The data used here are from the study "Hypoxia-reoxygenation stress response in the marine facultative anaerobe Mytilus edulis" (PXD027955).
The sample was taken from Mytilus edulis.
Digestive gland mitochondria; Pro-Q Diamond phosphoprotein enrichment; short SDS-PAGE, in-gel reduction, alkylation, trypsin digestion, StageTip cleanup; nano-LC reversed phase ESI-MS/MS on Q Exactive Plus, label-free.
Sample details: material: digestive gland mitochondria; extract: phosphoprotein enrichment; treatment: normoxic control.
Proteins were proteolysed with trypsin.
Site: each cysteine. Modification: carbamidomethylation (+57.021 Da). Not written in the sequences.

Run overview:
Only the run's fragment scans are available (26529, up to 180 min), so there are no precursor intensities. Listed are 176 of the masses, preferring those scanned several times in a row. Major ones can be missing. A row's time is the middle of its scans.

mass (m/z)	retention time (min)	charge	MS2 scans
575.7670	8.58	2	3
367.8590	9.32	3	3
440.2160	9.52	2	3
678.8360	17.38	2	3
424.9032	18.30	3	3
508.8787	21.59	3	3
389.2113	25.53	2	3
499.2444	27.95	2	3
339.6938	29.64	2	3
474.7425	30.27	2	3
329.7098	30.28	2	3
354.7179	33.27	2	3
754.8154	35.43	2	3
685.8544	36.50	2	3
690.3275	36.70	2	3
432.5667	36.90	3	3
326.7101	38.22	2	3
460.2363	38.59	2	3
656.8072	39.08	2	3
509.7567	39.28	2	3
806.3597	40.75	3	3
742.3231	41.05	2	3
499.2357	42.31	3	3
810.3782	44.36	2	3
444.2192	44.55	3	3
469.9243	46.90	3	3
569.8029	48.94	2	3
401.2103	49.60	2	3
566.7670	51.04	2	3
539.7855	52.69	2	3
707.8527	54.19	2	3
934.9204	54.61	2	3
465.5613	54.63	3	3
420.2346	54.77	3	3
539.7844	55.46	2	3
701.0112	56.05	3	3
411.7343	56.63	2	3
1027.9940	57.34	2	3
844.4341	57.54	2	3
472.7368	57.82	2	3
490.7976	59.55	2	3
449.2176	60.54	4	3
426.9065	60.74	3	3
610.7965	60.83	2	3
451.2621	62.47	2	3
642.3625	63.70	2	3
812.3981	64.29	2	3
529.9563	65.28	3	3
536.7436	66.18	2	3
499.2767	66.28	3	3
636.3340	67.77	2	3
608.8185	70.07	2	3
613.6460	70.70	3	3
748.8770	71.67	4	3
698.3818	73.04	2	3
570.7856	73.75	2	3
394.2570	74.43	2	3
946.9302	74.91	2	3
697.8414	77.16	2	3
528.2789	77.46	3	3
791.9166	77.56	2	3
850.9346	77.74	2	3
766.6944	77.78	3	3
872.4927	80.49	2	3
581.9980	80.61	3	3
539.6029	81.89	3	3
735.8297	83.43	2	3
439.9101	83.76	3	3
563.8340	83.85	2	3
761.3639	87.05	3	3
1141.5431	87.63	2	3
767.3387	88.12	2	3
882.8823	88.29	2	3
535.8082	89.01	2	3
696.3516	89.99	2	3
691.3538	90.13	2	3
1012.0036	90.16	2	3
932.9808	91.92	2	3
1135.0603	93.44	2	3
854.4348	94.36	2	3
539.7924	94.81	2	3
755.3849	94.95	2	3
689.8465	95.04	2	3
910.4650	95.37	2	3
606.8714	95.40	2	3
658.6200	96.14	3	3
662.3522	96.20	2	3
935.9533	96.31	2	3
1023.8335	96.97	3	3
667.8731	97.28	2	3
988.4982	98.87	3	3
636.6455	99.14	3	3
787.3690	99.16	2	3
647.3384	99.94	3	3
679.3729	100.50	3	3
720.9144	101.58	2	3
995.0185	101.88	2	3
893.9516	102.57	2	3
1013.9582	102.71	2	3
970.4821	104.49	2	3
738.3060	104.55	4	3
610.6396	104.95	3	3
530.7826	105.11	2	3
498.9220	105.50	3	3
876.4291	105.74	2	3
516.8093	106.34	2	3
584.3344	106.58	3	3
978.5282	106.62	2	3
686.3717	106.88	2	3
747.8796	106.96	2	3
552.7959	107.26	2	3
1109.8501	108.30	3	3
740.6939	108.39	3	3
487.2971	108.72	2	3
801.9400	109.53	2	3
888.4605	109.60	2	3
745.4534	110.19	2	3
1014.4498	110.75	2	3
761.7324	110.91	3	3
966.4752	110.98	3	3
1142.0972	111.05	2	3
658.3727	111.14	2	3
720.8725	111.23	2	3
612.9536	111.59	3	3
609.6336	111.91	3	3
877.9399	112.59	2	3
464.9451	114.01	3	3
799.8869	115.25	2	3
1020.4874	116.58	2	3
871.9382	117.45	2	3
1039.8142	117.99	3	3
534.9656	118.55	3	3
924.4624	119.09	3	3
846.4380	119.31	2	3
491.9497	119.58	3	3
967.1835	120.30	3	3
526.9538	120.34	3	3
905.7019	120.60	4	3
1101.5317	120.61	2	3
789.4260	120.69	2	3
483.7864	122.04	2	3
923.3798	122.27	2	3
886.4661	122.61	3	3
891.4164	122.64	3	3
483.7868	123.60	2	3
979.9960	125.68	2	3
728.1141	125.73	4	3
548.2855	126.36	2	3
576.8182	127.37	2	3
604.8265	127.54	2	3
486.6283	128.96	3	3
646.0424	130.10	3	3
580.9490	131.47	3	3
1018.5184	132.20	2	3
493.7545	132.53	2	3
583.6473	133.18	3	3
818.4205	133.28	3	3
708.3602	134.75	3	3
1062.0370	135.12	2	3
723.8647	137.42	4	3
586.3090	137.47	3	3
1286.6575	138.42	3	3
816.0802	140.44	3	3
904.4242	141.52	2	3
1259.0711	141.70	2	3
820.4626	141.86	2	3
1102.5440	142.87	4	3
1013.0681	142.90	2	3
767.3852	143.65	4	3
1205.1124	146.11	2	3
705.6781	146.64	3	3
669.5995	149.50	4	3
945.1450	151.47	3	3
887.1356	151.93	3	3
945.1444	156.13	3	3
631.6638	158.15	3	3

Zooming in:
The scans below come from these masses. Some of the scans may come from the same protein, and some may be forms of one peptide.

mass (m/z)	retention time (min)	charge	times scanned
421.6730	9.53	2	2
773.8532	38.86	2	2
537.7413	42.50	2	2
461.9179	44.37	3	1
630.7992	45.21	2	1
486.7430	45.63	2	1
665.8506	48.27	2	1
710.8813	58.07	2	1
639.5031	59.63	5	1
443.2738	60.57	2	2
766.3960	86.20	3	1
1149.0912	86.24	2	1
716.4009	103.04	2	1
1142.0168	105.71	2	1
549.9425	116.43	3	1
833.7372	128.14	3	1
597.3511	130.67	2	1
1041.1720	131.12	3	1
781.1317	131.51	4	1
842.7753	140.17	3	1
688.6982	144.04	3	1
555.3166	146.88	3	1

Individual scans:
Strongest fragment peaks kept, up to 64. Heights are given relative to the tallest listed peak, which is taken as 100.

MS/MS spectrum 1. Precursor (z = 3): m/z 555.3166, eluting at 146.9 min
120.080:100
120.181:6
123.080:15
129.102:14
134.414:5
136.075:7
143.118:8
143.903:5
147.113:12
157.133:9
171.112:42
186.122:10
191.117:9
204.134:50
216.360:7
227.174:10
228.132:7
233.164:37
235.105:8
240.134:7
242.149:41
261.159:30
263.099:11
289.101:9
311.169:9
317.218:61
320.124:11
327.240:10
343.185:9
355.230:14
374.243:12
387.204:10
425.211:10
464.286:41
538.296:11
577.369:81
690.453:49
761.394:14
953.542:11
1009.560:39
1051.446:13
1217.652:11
Marked peaks:
* 120.080 = immonium F
* 577.369 = y5
* 317.218 = y3
* 204.134 = y2
* 690.453 = y6
* 171.112 = b2
* 464.286 = y4
* 242.149 = b3
* 1009.560 = y9
* 233.164 = int. FI-CO
* 261.159 = int. FI
* 129.102 = y1-H2O
* 355.230 = b4
* 147.113 = y1
* 374.243 = int. FIL
* 538.296 = b6-H2O
* 263.099 = int. DF
* 320.124 = int. GDF
* 227.174 = int. IL
* 186.122 = y2-H2O
* 327.240 = a4
* 143.118 = a2
* 228.132 = int. IN
What it could be:
  VAAINSVGDFILFLGK | high, 99%

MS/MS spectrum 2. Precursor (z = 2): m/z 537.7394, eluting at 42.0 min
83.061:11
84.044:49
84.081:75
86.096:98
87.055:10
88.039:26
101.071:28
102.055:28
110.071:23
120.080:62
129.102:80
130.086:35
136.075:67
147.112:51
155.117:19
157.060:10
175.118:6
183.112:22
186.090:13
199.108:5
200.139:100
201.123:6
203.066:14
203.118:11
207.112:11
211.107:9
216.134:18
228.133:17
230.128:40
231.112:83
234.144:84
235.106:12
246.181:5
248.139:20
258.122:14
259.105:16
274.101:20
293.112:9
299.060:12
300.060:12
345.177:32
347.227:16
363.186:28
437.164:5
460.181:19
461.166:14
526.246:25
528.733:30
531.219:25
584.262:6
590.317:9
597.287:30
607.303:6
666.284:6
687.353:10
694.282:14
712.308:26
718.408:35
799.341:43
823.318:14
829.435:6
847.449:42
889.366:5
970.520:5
Marked peaks:
* 234.144 = y2
* 129.102 = y1-H2O
* 84.081 = immonium K-NH3
* 136.075 = immonium Y
* 120.080 = immonium F
* 147.112 = y1
* 84.044 = immonium E-H2O
* 799.341 = y7
* 130.086 = y1-NH3
* 345.177 = y3-H2O
* 597.287 = y5
* 528.733 = precursor-H2O^2+
* 363.186 = y3
* 101.071 = a1
* 102.055 = immonium E
* 712.308 = y6
* 88.039 = immonium D
* 531.219 = b5-H2O
* 526.246 = y4
* 248.139 = a2
* 274.101 = int. SDA
* 460.181 = b4-H2O
* 216.134 = y2-H2O
* 259.105 = b2-NH3
* 823.318 = b7-H2O
* 258.122 = b2-H2O
* 461.166 = b4-NH3
* 203.066 = int. SD
* 694.282 = b6-H2O
* 235.106 = int. FS
* 207.112 = int. FS-CO
* 293.112 = int. YE
* 437.164 = int. SDAY
What it could be:
  QFSDAYESK | high, 99%

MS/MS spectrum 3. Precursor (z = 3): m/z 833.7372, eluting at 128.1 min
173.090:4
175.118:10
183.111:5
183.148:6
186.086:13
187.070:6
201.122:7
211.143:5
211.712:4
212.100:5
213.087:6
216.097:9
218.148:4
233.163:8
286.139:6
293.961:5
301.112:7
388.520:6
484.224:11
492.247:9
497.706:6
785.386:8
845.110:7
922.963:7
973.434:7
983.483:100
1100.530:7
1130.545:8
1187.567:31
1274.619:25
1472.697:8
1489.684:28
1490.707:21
Marked peaks:
* 983.483 = y9
* 1187.567 = y11
* 1489.684 = y14
* 1274.619 = y12
* 186.086 = b2
* 484.224 = y4
* 175.118 = y1
* 492.247 = y9^2+
* 216.097 = int. SQ
* 1130.545 = y10
* 785.386 = y7
* 201.122 = int. LS
* 301.112 = b3
* 187.070 = int. AD
* 183.111 = int. LS-H2O
* 173.090 = int. AT
What it could be:
  NADFLATYLSQSGFPTTSIHGDR selected as M+1 | fairly high, 90%

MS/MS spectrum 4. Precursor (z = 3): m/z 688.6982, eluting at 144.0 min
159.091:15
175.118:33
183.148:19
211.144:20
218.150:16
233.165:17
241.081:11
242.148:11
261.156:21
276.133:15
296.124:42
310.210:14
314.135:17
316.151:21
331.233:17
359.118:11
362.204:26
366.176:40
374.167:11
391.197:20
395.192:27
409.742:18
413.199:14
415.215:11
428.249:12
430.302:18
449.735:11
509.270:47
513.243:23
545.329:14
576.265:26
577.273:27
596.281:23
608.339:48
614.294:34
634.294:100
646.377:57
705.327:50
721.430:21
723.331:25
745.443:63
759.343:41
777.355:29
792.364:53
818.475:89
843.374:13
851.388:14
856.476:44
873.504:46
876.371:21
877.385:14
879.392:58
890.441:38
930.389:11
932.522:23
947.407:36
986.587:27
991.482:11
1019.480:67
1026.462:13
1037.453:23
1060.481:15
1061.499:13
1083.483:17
Marked peaks:
* 818.475 = y8
* 1019.480 = b8
* 608.339 = y6
* 509.270 = y5
* 759.343 = b6-H2O
* 366.176 = b3
* 890.441 = b7
* 614.294 = b5
* 777.355 = b6
* 362.204 = y4
* 513.243 = b4
* 932.522 = y9
* 596.281 = b5-H2O
* 721.430 = y7
* 261.156 = y3
* 409.742 = y8^2+
* 310.210 = int. PLV
* 991.482 = a8
What it could be:
  DLHFTYLEINPLVFTGGK | high, 99%

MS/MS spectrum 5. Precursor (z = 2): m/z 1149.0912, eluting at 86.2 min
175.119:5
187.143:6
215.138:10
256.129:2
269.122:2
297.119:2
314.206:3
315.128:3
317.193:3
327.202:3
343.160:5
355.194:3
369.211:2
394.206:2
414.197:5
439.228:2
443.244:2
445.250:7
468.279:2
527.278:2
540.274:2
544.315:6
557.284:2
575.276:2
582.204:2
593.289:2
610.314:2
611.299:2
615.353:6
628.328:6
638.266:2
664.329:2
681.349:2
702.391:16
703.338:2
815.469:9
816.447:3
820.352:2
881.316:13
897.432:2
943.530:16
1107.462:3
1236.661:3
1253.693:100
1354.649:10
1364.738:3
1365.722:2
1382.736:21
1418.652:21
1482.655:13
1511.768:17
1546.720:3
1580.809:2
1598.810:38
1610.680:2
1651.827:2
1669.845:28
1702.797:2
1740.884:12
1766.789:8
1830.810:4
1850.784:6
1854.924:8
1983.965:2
Marked peaks:
* 1253.693 = y12
* 1598.810 = y15
* 1669.845 = y16
* 1382.736 = y13
* 1511.768 = y14
* 702.391 = y7
* 943.530 = y9
* 1740.884 = y17
* 1354.649 = b13
* 215.138 = b2
* 815.469 = y8
* 1854.924 = y18
* 445.250 = y4
* 544.315 = y5
* 615.353 = y6
* 187.143 = a2
* 628.328 = b6
* 175.119 = y1
* 414.197 = int. VENA
* 343.160 = int. VEN
* 317.193 = y3
* 314.206 = b3
* 1236.661 = y12-NH3
* 315.128 = int. ENA
* 443.244 = b4
* 611.299 = b6-NH3
* 1651.827 = y16-H2O
* 681.349 = b7-H2O
* 1983.965 = y19
* 610.314 = b6-H2O
* 1580.809 = y15-H2O
* 439.228 = int. PNVQ
* 897.432 = b9-H2O
* 297.119 = int. ENA-H2O
What it could be:
  TIVENAASEEPNVQLSAVQAAR | high, 99%

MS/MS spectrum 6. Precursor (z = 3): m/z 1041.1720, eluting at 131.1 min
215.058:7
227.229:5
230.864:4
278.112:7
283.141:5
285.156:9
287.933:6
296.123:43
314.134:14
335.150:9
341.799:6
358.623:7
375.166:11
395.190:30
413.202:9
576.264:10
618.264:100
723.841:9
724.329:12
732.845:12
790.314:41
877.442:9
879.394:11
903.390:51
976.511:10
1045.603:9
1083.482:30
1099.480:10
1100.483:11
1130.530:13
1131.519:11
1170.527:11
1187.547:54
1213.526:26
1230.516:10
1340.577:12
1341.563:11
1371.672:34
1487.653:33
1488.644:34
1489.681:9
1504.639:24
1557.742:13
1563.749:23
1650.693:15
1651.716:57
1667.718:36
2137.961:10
Marked peaks:
* 618.264 = y5
* 1187.547 = y11
* 903.390 = y8
* 790.314 = y7
* 1371.672 = y13
* 1563.749 = b14
* 1130.530 = y10
* 1557.742 = y14
* 732.845 = b13^2+
* 724.329 = b13-NH3^2+
* 1170.527 = y11-NH3
* 976.511 = b9
* 877.442 = b8
* 335.150 = y2
* 723.841 = b13-H2O^2+
* 285.156 = int. LGN
What it could be:
  LLSSPHQNVCEQAVWALGNIIGDGPECR selected as M+1 | fairly high, 90%

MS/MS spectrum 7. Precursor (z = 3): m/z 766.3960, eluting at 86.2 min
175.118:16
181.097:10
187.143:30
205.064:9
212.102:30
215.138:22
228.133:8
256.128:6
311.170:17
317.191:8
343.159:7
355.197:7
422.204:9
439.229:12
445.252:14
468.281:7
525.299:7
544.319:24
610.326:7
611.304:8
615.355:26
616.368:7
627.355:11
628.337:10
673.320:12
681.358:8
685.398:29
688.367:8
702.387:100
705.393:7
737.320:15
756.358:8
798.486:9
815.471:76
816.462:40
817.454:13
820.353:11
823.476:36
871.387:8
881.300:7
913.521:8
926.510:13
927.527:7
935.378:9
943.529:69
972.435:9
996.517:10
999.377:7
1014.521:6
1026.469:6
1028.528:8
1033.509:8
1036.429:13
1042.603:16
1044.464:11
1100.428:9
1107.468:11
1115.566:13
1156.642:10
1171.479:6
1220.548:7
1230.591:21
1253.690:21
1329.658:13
Same neutral mass as scan 5, in a different charge state and at about the same time. The peaks in common include scan 5's y3, y4, y5, y6, y7, y8, y9 and y12.
Marked peaks:
* 702.387 = y7
* 815.471 = y8
* 943.529 = y9
* 187.143 = a2
* 212.102 = int. PN
* 615.355 = y6
* 544.319 = y5
* 215.138 = b2
* 1253.690 = y12
* 311.170 = int. PNV
* 1042.603 = y10
* 175.118 = y1
* 445.252 = y4
* 926.510 = y9-NH3
* 439.229 = int. PNVQ
* 627.355 = y12^2+
* 1156.642 = y11
* 228.133 = int. VQ
* 317.191 = y3
* 611.304 = b6-NH3
* 1033.509 = y20-NH3^2+
* 681.358 = b7-H2O
* 343.159 = int. VEN
* 1026.469 = b10-H2O
What it could be:
  TIVENAASEEPNVQLSAVQAAR | high, 99%

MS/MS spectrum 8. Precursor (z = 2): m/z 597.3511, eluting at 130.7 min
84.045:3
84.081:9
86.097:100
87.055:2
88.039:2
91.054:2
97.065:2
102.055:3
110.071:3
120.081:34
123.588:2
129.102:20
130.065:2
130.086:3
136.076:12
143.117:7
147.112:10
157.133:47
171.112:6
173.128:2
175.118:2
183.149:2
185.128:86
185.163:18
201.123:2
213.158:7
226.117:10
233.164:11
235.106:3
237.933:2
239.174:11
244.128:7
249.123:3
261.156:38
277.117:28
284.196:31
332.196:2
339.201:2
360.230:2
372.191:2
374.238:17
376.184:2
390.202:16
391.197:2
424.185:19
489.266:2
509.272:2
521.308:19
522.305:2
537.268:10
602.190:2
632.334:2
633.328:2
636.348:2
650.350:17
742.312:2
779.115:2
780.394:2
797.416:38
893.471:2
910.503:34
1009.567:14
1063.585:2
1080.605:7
Marked peaks:
* 86.097 = immonium L/I
* 185.128 = b2
* 157.133 = a2
* 261.156 = y2
* 797.416 = y6
* 120.081 = immonium F
* 910.503 = y7
* 284.196 = b3
* 277.117 = int. FE
* 129.102 = y1-H2O
* 521.308 = y4
* 424.185 = int. FEF
* 185.163 = int. VL-CO
* 650.350 = y5
* 374.238 = y3
* 390.202 = y6-H2O^2+
* 1009.567 = y8
* 147.112 = y1
* 537.268 = int. LFEF
* 84.081 = immonium K-NH3
* 244.128 = y2-NH3
* 213.158 = int. VL
* 1080.605 = y9
* 143.117 = int. AV-CO
* 171.112 = int. AV
* 84.045 = immonium E-H2O
* 249.123 = int. FE-CO
* 102.055 = immonium E
* 130.086 = y1-NH3
* 780.394 = y6-NH3
* 633.328 = y5-NH3
* 489.266 = int. VLFE
* 632.334 = y5-H2O
* 87.055 = immonium N
* 893.471 = y7-NH3
* 1063.585 = y9-NH3
* 360.230 = int. VLF
What it could be:
  LAVLFEFLNK | high, 99%

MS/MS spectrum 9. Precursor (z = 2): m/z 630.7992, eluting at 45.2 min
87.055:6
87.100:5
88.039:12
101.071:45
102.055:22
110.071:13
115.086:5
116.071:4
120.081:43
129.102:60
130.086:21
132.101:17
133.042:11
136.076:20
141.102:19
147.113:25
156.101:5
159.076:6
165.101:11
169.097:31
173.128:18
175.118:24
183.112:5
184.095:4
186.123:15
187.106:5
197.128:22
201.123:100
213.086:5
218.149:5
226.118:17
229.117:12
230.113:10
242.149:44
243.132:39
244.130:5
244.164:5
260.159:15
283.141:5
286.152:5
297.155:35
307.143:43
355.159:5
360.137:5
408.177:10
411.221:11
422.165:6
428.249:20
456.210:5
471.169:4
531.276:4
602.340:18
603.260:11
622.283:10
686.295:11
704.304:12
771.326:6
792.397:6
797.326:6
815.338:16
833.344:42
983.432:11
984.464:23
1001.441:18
Marked peaks:
* 101.071 = immonium Q
* 242.149 = y2-H2O
* 833.344 = b7
* 243.132 = y2-NH3
* 297.155 = int. PAQ
* 102.055 = immonium E
* 428.249 = y4
* 1001.441 = b9
* 226.118 = b2-H2O
* 132.101 = y1
* 815.338 = b7-H2O
* 260.159 = y2
* 704.304 = b6
* 88.039 = a1
* 686.295 = b6-H2O
* 411.221 = y4-NH3
* 983.432 = b9-H2O
* 603.260 = b5
* 622.283 = precursor-NH3^2+
* 408.177 = b7-H2O^2+
* 456.210 = b4-H2O
* 244.130 = b2
* 360.137 = int. TEE
What it could be:
  DKTEETEPAQI | high, 99%

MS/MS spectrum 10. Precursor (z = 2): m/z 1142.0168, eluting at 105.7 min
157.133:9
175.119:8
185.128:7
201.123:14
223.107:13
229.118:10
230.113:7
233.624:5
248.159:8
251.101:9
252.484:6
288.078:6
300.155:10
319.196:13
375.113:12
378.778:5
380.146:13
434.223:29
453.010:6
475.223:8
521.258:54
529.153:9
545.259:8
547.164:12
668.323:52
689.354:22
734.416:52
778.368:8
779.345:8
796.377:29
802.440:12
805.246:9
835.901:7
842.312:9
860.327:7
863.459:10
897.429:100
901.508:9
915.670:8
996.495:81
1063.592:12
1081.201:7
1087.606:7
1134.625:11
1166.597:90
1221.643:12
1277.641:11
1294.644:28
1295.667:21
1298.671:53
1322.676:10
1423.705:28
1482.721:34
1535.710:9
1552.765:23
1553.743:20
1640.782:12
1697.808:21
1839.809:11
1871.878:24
Marked peaks:
* 897.429 = y8
* 1166.597 = y11
* 996.495 = y9
* 521.258 = y5
* 668.323 = y6
* 434.223 = y4
* 796.377 = y7
* 1423.705 = y13
* 1294.644 = y12
* 1552.765 = y14
* 201.123 = int. LS
* 319.196 = y3
* 375.113 = int. SGDD
* 1277.641 = y12-NH3
* 1839.809 = y17
* 842.312 = b9-H2O
* 1535.710 = y14-NH3
* 157.133 = a2
* 778.368 = y7-H2O
* 248.159 = y2
* 779.345 = y7-NH3
* 230.113 = int. TQ
* 185.128 = b2
* 860.327 = b9
What it could be:
  ALSGDDGDEEQGIVTQFSDATK | high, 99%

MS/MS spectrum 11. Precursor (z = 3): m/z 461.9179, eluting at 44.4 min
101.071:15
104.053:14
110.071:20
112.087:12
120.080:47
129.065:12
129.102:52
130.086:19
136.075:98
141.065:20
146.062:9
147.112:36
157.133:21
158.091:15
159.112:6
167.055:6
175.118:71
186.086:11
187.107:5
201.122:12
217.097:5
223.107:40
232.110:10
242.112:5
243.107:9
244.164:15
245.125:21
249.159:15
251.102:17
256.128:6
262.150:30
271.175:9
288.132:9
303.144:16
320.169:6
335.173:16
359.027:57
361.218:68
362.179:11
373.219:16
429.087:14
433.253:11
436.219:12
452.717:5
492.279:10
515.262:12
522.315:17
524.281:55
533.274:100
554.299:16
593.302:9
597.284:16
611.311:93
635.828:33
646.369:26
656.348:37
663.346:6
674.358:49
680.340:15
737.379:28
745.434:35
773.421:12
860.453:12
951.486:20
Marked peaks:
* 136.075 = immonium Y
* 611.311 = y5
* 175.118 = y1
* 361.218 = y3
* 524.281 = y4
* 674.358 = b6
* 223.107 = int. SY-CO
* 656.348 = b6-H2O
* 745.434 = a7
* 635.828 = y11^2+
* 262.150 = y2
* 646.369 = a6
* 245.125 = y2-NH3
* 951.486 = y9
* 251.102 = int. SY
* 554.299 = y10^2+
* 158.091 = y1-NH3
* 249.159 = a2
* 860.453 = b8
* 773.421 = b7
* 112.087 = immonium R-NH3
* 433.253 = b3
* 593.302 = y5-H2O
* 320.169 = int. YR
* 159.112 = int. SV-CO
* 242.112 = int. PGS
* 187.107 = int. SV
What it could be:
  LYRPGSVSYVSR | high, 99%

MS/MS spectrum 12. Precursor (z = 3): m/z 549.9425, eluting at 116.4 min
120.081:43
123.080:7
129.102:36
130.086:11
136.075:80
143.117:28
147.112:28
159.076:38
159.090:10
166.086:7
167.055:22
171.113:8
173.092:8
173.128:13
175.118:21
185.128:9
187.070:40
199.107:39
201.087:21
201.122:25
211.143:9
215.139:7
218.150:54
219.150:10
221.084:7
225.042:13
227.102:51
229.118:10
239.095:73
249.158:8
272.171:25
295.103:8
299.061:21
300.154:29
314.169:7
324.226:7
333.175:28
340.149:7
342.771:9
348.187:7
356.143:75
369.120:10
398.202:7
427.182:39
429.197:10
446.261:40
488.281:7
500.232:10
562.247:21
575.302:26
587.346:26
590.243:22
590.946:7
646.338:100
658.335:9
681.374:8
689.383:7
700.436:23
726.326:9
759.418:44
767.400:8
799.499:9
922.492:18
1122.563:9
Marked peaks:
* 646.338 = y6
* 136.075 = immonium Y
* 356.143 = int. PEE
* 218.150 = y2
* 227.102 = int. PE
* 759.418 = y7
* 187.070 = b2
* 446.261 = y4
* 199.107 = int. PE-CO
* 427.182 = int. PEEA
* 159.076 = a2
* 129.102 = y1-H2O
* 300.154 = b3
* 147.112 = y1
* 333.175 = y3
* 575.302 = y5
* 201.122 = y2-NH3
* 590.243 = int. PEEAY
* 201.087 = int. EA
* 922.492 = y8
* 130.086 = y1-NH3
* 429.197 = int. AELD
* 229.118 = int. LD
* 185.128 = int. AL
* 1122.563 = y10
* 726.326 = b7
* 211.143 = int. LP
* 173.092 = int. EA-CO
* 314.169 = int. IAE
What it could be:
  DALPEEAYIAELDAK | high, 99%

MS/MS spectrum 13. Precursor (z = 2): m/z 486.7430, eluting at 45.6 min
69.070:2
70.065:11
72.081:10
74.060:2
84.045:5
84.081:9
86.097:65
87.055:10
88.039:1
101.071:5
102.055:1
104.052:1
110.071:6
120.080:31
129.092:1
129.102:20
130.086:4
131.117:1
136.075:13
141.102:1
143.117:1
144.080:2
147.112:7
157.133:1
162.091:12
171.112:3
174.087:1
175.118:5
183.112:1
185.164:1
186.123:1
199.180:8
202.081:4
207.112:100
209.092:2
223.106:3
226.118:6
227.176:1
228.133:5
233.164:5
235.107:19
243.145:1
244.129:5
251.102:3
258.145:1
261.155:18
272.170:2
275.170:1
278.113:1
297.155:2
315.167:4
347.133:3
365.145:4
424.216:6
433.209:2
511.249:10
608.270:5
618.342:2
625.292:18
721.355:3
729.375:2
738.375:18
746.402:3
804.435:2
Marked peaks:
* 207.112 = a2
* 86.097 = immonium L/I
* 120.080 = immonium F
* 129.102 = y1-H2O
* 235.107 = b2
* 625.292 = y5
* 738.375 = y6
* 261.155 = y2
* 136.075 = immonium Y
* 87.055 = immonium N
* 511.249 = y4
* 84.081 = immonium K-NH3
* 147.112 = y1
* 424.216 = y3
* 244.129 = y2-NH3
* 228.133 = int. IN
* 608.270 = y5-NH3
* 130.086 = y1-NH3
* 202.081 = int. NS
* 365.145 = int. NSY
* 315.167 = int. INS
* 721.355 = y6-NH3
* 251.102 = int. SY
* 223.106 = int. SY-CO
* 347.133 = int. NSY-H2O
* 297.155 = int. INS-H2O
* 174.087 = int. NS-CO
* 243.145 = y2-H2O
* 278.113 = int. YN
What it could be:
  SFINSYNK | high, 99%

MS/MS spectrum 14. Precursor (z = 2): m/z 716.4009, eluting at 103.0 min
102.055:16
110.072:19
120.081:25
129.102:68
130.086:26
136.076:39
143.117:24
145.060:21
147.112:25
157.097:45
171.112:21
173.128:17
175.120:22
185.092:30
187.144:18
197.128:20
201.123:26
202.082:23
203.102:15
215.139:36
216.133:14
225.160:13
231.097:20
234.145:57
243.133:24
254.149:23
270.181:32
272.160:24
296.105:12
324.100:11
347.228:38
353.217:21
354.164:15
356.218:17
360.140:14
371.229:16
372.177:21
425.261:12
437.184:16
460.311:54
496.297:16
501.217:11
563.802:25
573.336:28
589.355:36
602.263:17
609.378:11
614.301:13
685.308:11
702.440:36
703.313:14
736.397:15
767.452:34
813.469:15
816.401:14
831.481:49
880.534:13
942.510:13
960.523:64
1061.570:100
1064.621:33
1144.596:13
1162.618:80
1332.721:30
Marked peaks:
* 1061.570 = y9
* 1162.618 = y10
* 129.102 = a2
* 960.523 = y8
* 234.145 = y2
* 460.311 = y4
* 831.481 = y7
* 157.097 = b2
* 347.228 = y3
* 702.440 = y6
* 215.139 = int. LT
* 589.355 = y5
* 270.181 = b3
* 185.092 = int. TT-H2O
* 1332.721 = y12
* 201.123 = int. LS
* 130.086 = y1-NH3
* 147.112 = y1
* 243.133 = int. EL
* 143.117 = int. GL-CO
* 272.160 = int. GLT
* 254.149 = int. GLT-H2O
* 353.217 = b4-H2O
* 372.177 = int. EEL
* 171.112 = int. GL
* 231.097 = int. TE
* 197.128 = int. LT-H2O
* 187.144 = int. LT-CO
* 356.218 = int. LEL
* 173.128 = int. LS-CO
* 371.229 = b4
* 102.055 = immonium E
* 813.469 = y7-H2O
* 203.102 = int. TT
* 354.164 = int. EEL-H2O
* 216.133 = y2-H2O
* 360.140 = int. TEE
* 942.510 = y8-H2O
* 501.217 = int. EELE
What it could be:
  VGLTTEELELLSK | high, 99%
Likely co-fragmented peptide: SGGVDNGM[+15.9949]DVVDYKDVEPSLGTLAHIR (4+, m/z 715.85): b2 145.060, y1 175.120, b3 202.082, y3 425.261, y4 496.297, y5 609.378, y7 767.452, y8 880.534, y10 1064.621

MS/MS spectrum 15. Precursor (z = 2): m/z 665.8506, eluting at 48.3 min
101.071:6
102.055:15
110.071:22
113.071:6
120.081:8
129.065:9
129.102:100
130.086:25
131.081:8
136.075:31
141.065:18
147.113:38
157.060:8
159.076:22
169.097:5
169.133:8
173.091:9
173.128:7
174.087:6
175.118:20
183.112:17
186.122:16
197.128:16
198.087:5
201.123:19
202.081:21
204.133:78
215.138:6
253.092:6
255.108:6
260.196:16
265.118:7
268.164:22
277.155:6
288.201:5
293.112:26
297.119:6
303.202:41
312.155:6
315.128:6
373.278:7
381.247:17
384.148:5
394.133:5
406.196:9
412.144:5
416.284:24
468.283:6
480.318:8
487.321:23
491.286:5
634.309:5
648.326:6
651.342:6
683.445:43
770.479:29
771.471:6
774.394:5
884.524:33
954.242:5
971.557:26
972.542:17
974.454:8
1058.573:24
Marked peaks:
* 129.102 = y1-H2O
* 204.133 = y2
* 683.445 = y7
* 303.202 = y3
* 147.113 = y1
* 884.524 = y9
* 770.479 = y8
* 971.557 = y10
* 130.086 = y1-NH3
* 1058.573 = y11
* 416.284 = y4
* 487.321 = y5
* 159.076 = b2
* 268.164 = int. PVA
* 202.081 = int. NS
* 141.065 = b2-H2O
* 381.247 = int. PVAL
* 186.122 = y2-H2O
* 197.128 = int. PV
* 480.318 = int. PVALV
* 131.081 = a2
* 169.133 = int. PV-CO
* 255.108 = b3-H2O
* 174.087 = int. NS-CO
What it could be:
  GTNSSNSPVALVGK | high, 99%

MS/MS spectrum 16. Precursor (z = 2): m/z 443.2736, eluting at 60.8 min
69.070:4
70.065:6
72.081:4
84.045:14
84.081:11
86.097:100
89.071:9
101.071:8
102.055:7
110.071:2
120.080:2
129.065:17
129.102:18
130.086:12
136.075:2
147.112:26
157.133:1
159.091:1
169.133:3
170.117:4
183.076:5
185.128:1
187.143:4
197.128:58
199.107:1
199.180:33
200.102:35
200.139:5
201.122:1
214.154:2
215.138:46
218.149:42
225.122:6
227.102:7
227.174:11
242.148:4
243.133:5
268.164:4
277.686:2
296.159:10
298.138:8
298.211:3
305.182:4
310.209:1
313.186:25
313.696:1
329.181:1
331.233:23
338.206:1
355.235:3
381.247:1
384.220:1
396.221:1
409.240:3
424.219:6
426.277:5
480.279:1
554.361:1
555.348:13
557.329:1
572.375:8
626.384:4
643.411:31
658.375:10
Marked peaks:
* 86.097 = immonium L/I
* 215.138 = a2
* 218.149 = y2
* 200.102 = int. AQ
* 199.180 = int. IL-CO
* 643.411 = y6
* 147.112 = y1
* 313.186 = int. IAQ
* 331.233 = y3
* 129.102 = y1-H2O
* 84.045 = immonium E-H2O
* 555.348 = y5-NH3
* 130.086 = y1-NH3
* 84.081 = immonium K-NH3
* 227.174 = int. IL
* 296.159 = b3-H2O
* 572.375 = y5
* 101.071 = immonium Q
* 102.055 = a1
* 424.219 = b4-H2O
* 225.122 = b2-H2O
* 200.139 = y2-H2O
* 243.133 = b2
* 242.148 = int. QI
* 626.384 = y6-NH3
* 298.211 = int. ILA
* 355.235 = int. QIL
* 214.154 = int. QI-CO
* 157.133 = int. IA-CO
* 313.696 = y6-NH3^2+
* 201.122 = y2-NH3
* 185.128 = int. IA
What it could be:
  EIAQILAK | medium, 80%

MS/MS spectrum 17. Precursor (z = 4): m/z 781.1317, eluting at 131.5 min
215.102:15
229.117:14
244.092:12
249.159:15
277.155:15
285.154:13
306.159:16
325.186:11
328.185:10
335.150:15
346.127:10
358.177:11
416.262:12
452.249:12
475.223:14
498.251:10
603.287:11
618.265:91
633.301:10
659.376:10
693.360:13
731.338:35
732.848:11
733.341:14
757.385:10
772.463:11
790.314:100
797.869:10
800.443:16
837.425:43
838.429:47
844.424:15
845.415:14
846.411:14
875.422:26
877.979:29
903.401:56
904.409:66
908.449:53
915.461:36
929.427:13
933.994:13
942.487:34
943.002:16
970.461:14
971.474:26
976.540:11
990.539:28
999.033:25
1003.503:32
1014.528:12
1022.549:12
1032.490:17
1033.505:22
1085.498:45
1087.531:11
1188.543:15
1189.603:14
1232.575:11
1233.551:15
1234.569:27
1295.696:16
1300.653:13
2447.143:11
Marked peaks:
* 790.314 = y7
* 618.265 = y5
* 904.409 = y8 13C
* 903.401 = y8
* 1234.569 = y22-H2O^2+
* 875.422 = b15^2+
* 335.150 = y2
* 285.154 = int. LGN
* 732.848 = b13^2+
* 633.301 = b11^2+
What it could be:
  LLSSPHQNVCEQAVWALGNIIGDGPECR selected as M+1 | medium, 80%
  LLSSPHQNVCEQAVWALGN[+0.9840]IIGDGPECR | very low, 10%

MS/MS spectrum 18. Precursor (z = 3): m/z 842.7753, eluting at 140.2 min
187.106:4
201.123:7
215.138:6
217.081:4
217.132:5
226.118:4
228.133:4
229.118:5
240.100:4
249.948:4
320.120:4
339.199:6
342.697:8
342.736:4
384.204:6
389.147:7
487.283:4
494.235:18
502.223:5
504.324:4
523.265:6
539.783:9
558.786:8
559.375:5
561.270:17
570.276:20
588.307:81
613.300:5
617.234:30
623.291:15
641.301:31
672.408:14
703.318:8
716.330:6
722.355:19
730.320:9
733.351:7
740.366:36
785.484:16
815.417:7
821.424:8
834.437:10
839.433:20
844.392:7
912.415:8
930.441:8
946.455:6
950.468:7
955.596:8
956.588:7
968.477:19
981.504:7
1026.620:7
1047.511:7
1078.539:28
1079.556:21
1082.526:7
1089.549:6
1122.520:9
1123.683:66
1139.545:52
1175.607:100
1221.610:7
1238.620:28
Marked peaks:
* 1175.607 = y10
* 588.307 = y10^2+
* 1139.545 = b10
* 740.366 = b6
* 641.301 = b5
* 617.234 = int. PPFCD
* 1238.620 = b11
* 839.433 = b7
* 570.276 = b10^2+
* 722.355 = b6-H2O
* 968.477 = b8
* 494.235 = b4
* 561.270 = b10-H2O^2+
* 623.291 = b5-H2O
* 834.437 = y7
* 539.783 = y9^2+
* 730.320 = int. PPFCDL
* 1122.520 = b10-NH3
* 821.424 = b7-H2O
* 389.147 = int. CDL
* 950.468 = b8-H2O
* 201.123 = int. LS
* 981.504 = y8
* 1082.526 = b9
* 215.138 = y4-NH3^2+
* 384.204 = int. VHF
* 559.375 = y5
* 229.118 = int. VE
* 187.106 = int. SV
* 228.133 = int. QV
* 240.100 = b2-H2O
What it could be:
  EQVHFVVENGVIPPFCDLLSVK | high, 99%

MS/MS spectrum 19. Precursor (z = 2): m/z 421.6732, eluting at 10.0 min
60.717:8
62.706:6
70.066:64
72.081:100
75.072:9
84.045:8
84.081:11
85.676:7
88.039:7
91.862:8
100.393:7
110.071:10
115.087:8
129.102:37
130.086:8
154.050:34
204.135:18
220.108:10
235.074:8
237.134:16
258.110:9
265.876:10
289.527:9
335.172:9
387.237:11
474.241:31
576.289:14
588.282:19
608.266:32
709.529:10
Marked peaks:
* 129.102 = y1-H2O
* 608.266 = y6
* 204.135 = y2
* 84.081 = immonium K-NH3
* 335.172 = y3
* 258.110 = b3-CH4SO
* 130.086 = y1-NH3
* 235.074 = b2
* 88.039 = immonium D
What it could be:
  SM[+15.9949]SDAMGK | fairly high, 90%

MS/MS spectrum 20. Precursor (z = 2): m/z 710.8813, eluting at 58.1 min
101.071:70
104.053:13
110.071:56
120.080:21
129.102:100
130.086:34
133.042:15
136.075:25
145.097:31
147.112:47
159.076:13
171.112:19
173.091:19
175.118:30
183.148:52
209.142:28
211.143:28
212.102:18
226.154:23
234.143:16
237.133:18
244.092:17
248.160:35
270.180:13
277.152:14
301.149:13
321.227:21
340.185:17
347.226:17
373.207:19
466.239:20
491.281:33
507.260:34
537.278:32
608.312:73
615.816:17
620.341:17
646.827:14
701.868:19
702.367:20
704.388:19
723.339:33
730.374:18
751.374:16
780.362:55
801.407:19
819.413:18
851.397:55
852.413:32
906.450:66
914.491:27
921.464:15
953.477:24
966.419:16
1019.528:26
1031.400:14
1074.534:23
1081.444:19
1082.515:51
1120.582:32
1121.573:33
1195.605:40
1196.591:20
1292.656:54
Marked peaks:
* 129.102 = y1-H2O
* 1292.656 = y11
* 1082.515 = y9
* 147.112 = y1
* 1195.605 = y10
* 248.160 = y2
* 507.260 = y4
* 130.086 = y1-NH3
* 914.491 = b8
* 953.477 = y8
* 226.154 = b2
* 1074.534 = b9
* 321.227 = b3-H2O
* 702.367 = precursor-NH3^2+
* 801.407 = b7
* 701.868 = precursor-H2O^2+
* 347.226 = y3
* 620.341 = y5
* 340.185 = int. PLE
* 751.374 = y6
* 133.042 = immonium C(cam)
* 646.827 = y11^2+
* 104.053 = immonium M
What it could be:
  KPLETTMLCVTK | high, 99%

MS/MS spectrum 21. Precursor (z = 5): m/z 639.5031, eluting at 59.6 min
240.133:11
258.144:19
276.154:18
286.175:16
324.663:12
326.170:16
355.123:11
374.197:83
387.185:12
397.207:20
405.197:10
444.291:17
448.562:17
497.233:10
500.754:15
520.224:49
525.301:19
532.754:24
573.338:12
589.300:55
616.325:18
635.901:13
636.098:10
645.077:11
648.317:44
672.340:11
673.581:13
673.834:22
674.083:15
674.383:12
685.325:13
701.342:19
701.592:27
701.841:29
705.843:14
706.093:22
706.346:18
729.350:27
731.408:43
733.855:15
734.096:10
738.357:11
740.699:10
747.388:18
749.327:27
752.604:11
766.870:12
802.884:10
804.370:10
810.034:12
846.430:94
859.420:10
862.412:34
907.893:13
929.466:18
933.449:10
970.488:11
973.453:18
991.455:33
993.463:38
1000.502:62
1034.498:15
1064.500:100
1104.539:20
Marked peaks: no assignments
What it could be: no reliable match
Part of the spectrum fits: EITALCPPTM[+15.9949]K (2+, m/z 638.82): y5 589.300, y6 749.327, y7 862.412, y8 933.449, y9 1034.498

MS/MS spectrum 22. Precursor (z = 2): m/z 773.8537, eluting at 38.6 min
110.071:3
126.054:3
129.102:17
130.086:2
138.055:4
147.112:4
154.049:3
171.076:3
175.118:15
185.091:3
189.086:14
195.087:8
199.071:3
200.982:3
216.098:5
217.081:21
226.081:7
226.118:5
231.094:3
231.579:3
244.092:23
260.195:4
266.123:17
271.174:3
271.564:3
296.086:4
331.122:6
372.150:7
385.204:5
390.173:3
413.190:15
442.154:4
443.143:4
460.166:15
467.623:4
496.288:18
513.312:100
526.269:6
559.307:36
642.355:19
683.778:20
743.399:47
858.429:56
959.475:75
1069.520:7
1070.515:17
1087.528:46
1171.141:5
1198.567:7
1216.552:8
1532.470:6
Marked peaks:
* 513.312 = y4
* 959.475 = y8
* 858.429 = y7
* 743.399 = y6
* 1087.528 = y9
* 244.092 = int. EN
* 217.081 = b2
* 642.355 = y5
* 496.288 = y4-NH3
* 1070.515 = y9-NH3
* 175.118 = y1
* 460.166 = b4
* 189.086 = a2
* 1069.520 = y9-H2O
* 226.081 = int. EN-H2O
* 1198.567 = y10-H2O
* 372.150 = int. NEQ
* 331.122 = b3
* 216.098 = int. EN-CO
* 226.118 = int. PQ
* 442.154 = b4-H2O
* 443.143 = b4-NH3
* 271.174 = y2-NH3
* 199.071 = b2-H2O
* 231.094 = int. TE
What it could be:
  SENEQTDTEPQLR | high, 99%

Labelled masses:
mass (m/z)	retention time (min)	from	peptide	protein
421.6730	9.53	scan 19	SM[+15.9949]SDAMGK	ATP citrate synthase (A0A8S3TIU1)
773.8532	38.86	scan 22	SENEQTDTEPQLR	Uncharacterized protein (A0A8S3QHA3)
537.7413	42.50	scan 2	QFSDAYESK	ATP citrate synthase (A0A8S3TIU1)
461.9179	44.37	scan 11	LYRPGSVSYVSR	ATP citrate synthase (A0A8S3TIU1)
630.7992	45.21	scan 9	DKTEETEPAQI	Choline transporter-like protein (A0A8S3TC62)
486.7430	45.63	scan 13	SFINSYNK	Choline transporter-like protein (A0A8S3TC62)
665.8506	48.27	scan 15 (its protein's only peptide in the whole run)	GTNSSNSPVALVGK	Cytosol aminopeptidase (A0A8S3U8W7) (rests on one peptide)
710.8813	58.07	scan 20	KPLETTMLCVTK	Choline transporter-like protein (A0A8S3TC62)
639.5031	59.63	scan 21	unknown	-
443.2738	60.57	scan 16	EIAQILAK (uncertain)	-
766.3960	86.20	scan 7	TIVENAASEEPNVQLSAVQAAR	Importin subunit alpha (A0A8S3VH45)
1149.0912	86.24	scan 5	TIVENAASEEPNVQLSAVQAAR	Importin subunit alpha (A0A8S3VH45)
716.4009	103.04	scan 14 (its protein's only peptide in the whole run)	VGLTTEELELLSK	Pseudouridine-5'-phosphate glycosidase 2,Pseudouridine-5'-phosphate glycosidase,Pseudouridine-metabolizing bifunctional protein C1861.05,Pseudouridine-5'-phosphate glycosidase 1 (A0A8S3Q8V1) (rests on one peptide)
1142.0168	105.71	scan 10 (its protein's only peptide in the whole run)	ALSGDDGDEEQGIVTQFSDATK	Vesicle transport protein (A0A8S3UIA5) (rests on one peptide)
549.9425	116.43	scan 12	DALPEEAYIAELDAK	ATP citrate synthase (A0A8S3TIU1)
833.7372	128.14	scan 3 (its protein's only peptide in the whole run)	NADFLATYLSQSGFPTTSIHGDR selected as M+1	RNA helicase (A0A8S3UNF0) (rests on one peptide)
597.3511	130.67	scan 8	LAVLFEFLNK	Choline transporter-like protein (A0A8S3TC62)
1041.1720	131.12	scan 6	LLSSPHQNVCEQAVWALGNIIGDGPECR selected as M+1	Importin subunit alpha (A0A8S3VH45)
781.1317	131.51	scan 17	LLSSPHQNVCEQAVWALGNIIGDGPECR selected as M+1 (uncertain)	Importin subunit alpha (A0A8S3VH45)
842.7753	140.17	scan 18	EQVHFVVENGVIPPFCDLLSVK	Importin subunit alpha (A0A8S3VH45)
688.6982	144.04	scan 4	DLHFTYLEINPLVFTGGK	ATP citrate synthase (A0A8S3TIU1)
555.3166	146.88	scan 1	VAAINSVGDFILFLGK	Choline transporter-like protein (A0A8S3TC62)

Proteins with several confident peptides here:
- Scans 1, 8, 9, 13 and 20: 5 peptides of Choline transporter-like protein (MEDL_39731, A0A8S3TC62). These scans cover residues 104-115, 185-194, 525-540, 620-627 and 644-654 of its 654 residues.
- Scans 2, 4, 11, 12 and 19: 5 peptides of ATP citrate synthase (MEDL_46335, A0A8S3TIU1). These scans cover residues 280-297, 331-345, 631-638, 727-738 and 1021-1029 of its 1161 residues.
- Scans 5, 6, 7, 17 and 18: 3 peptides of Importin subunit alpha (MEDL_68269, A0A8S3VH45). These scans cover residues 74-95, 164-191 and 401-422 of its 518 residues.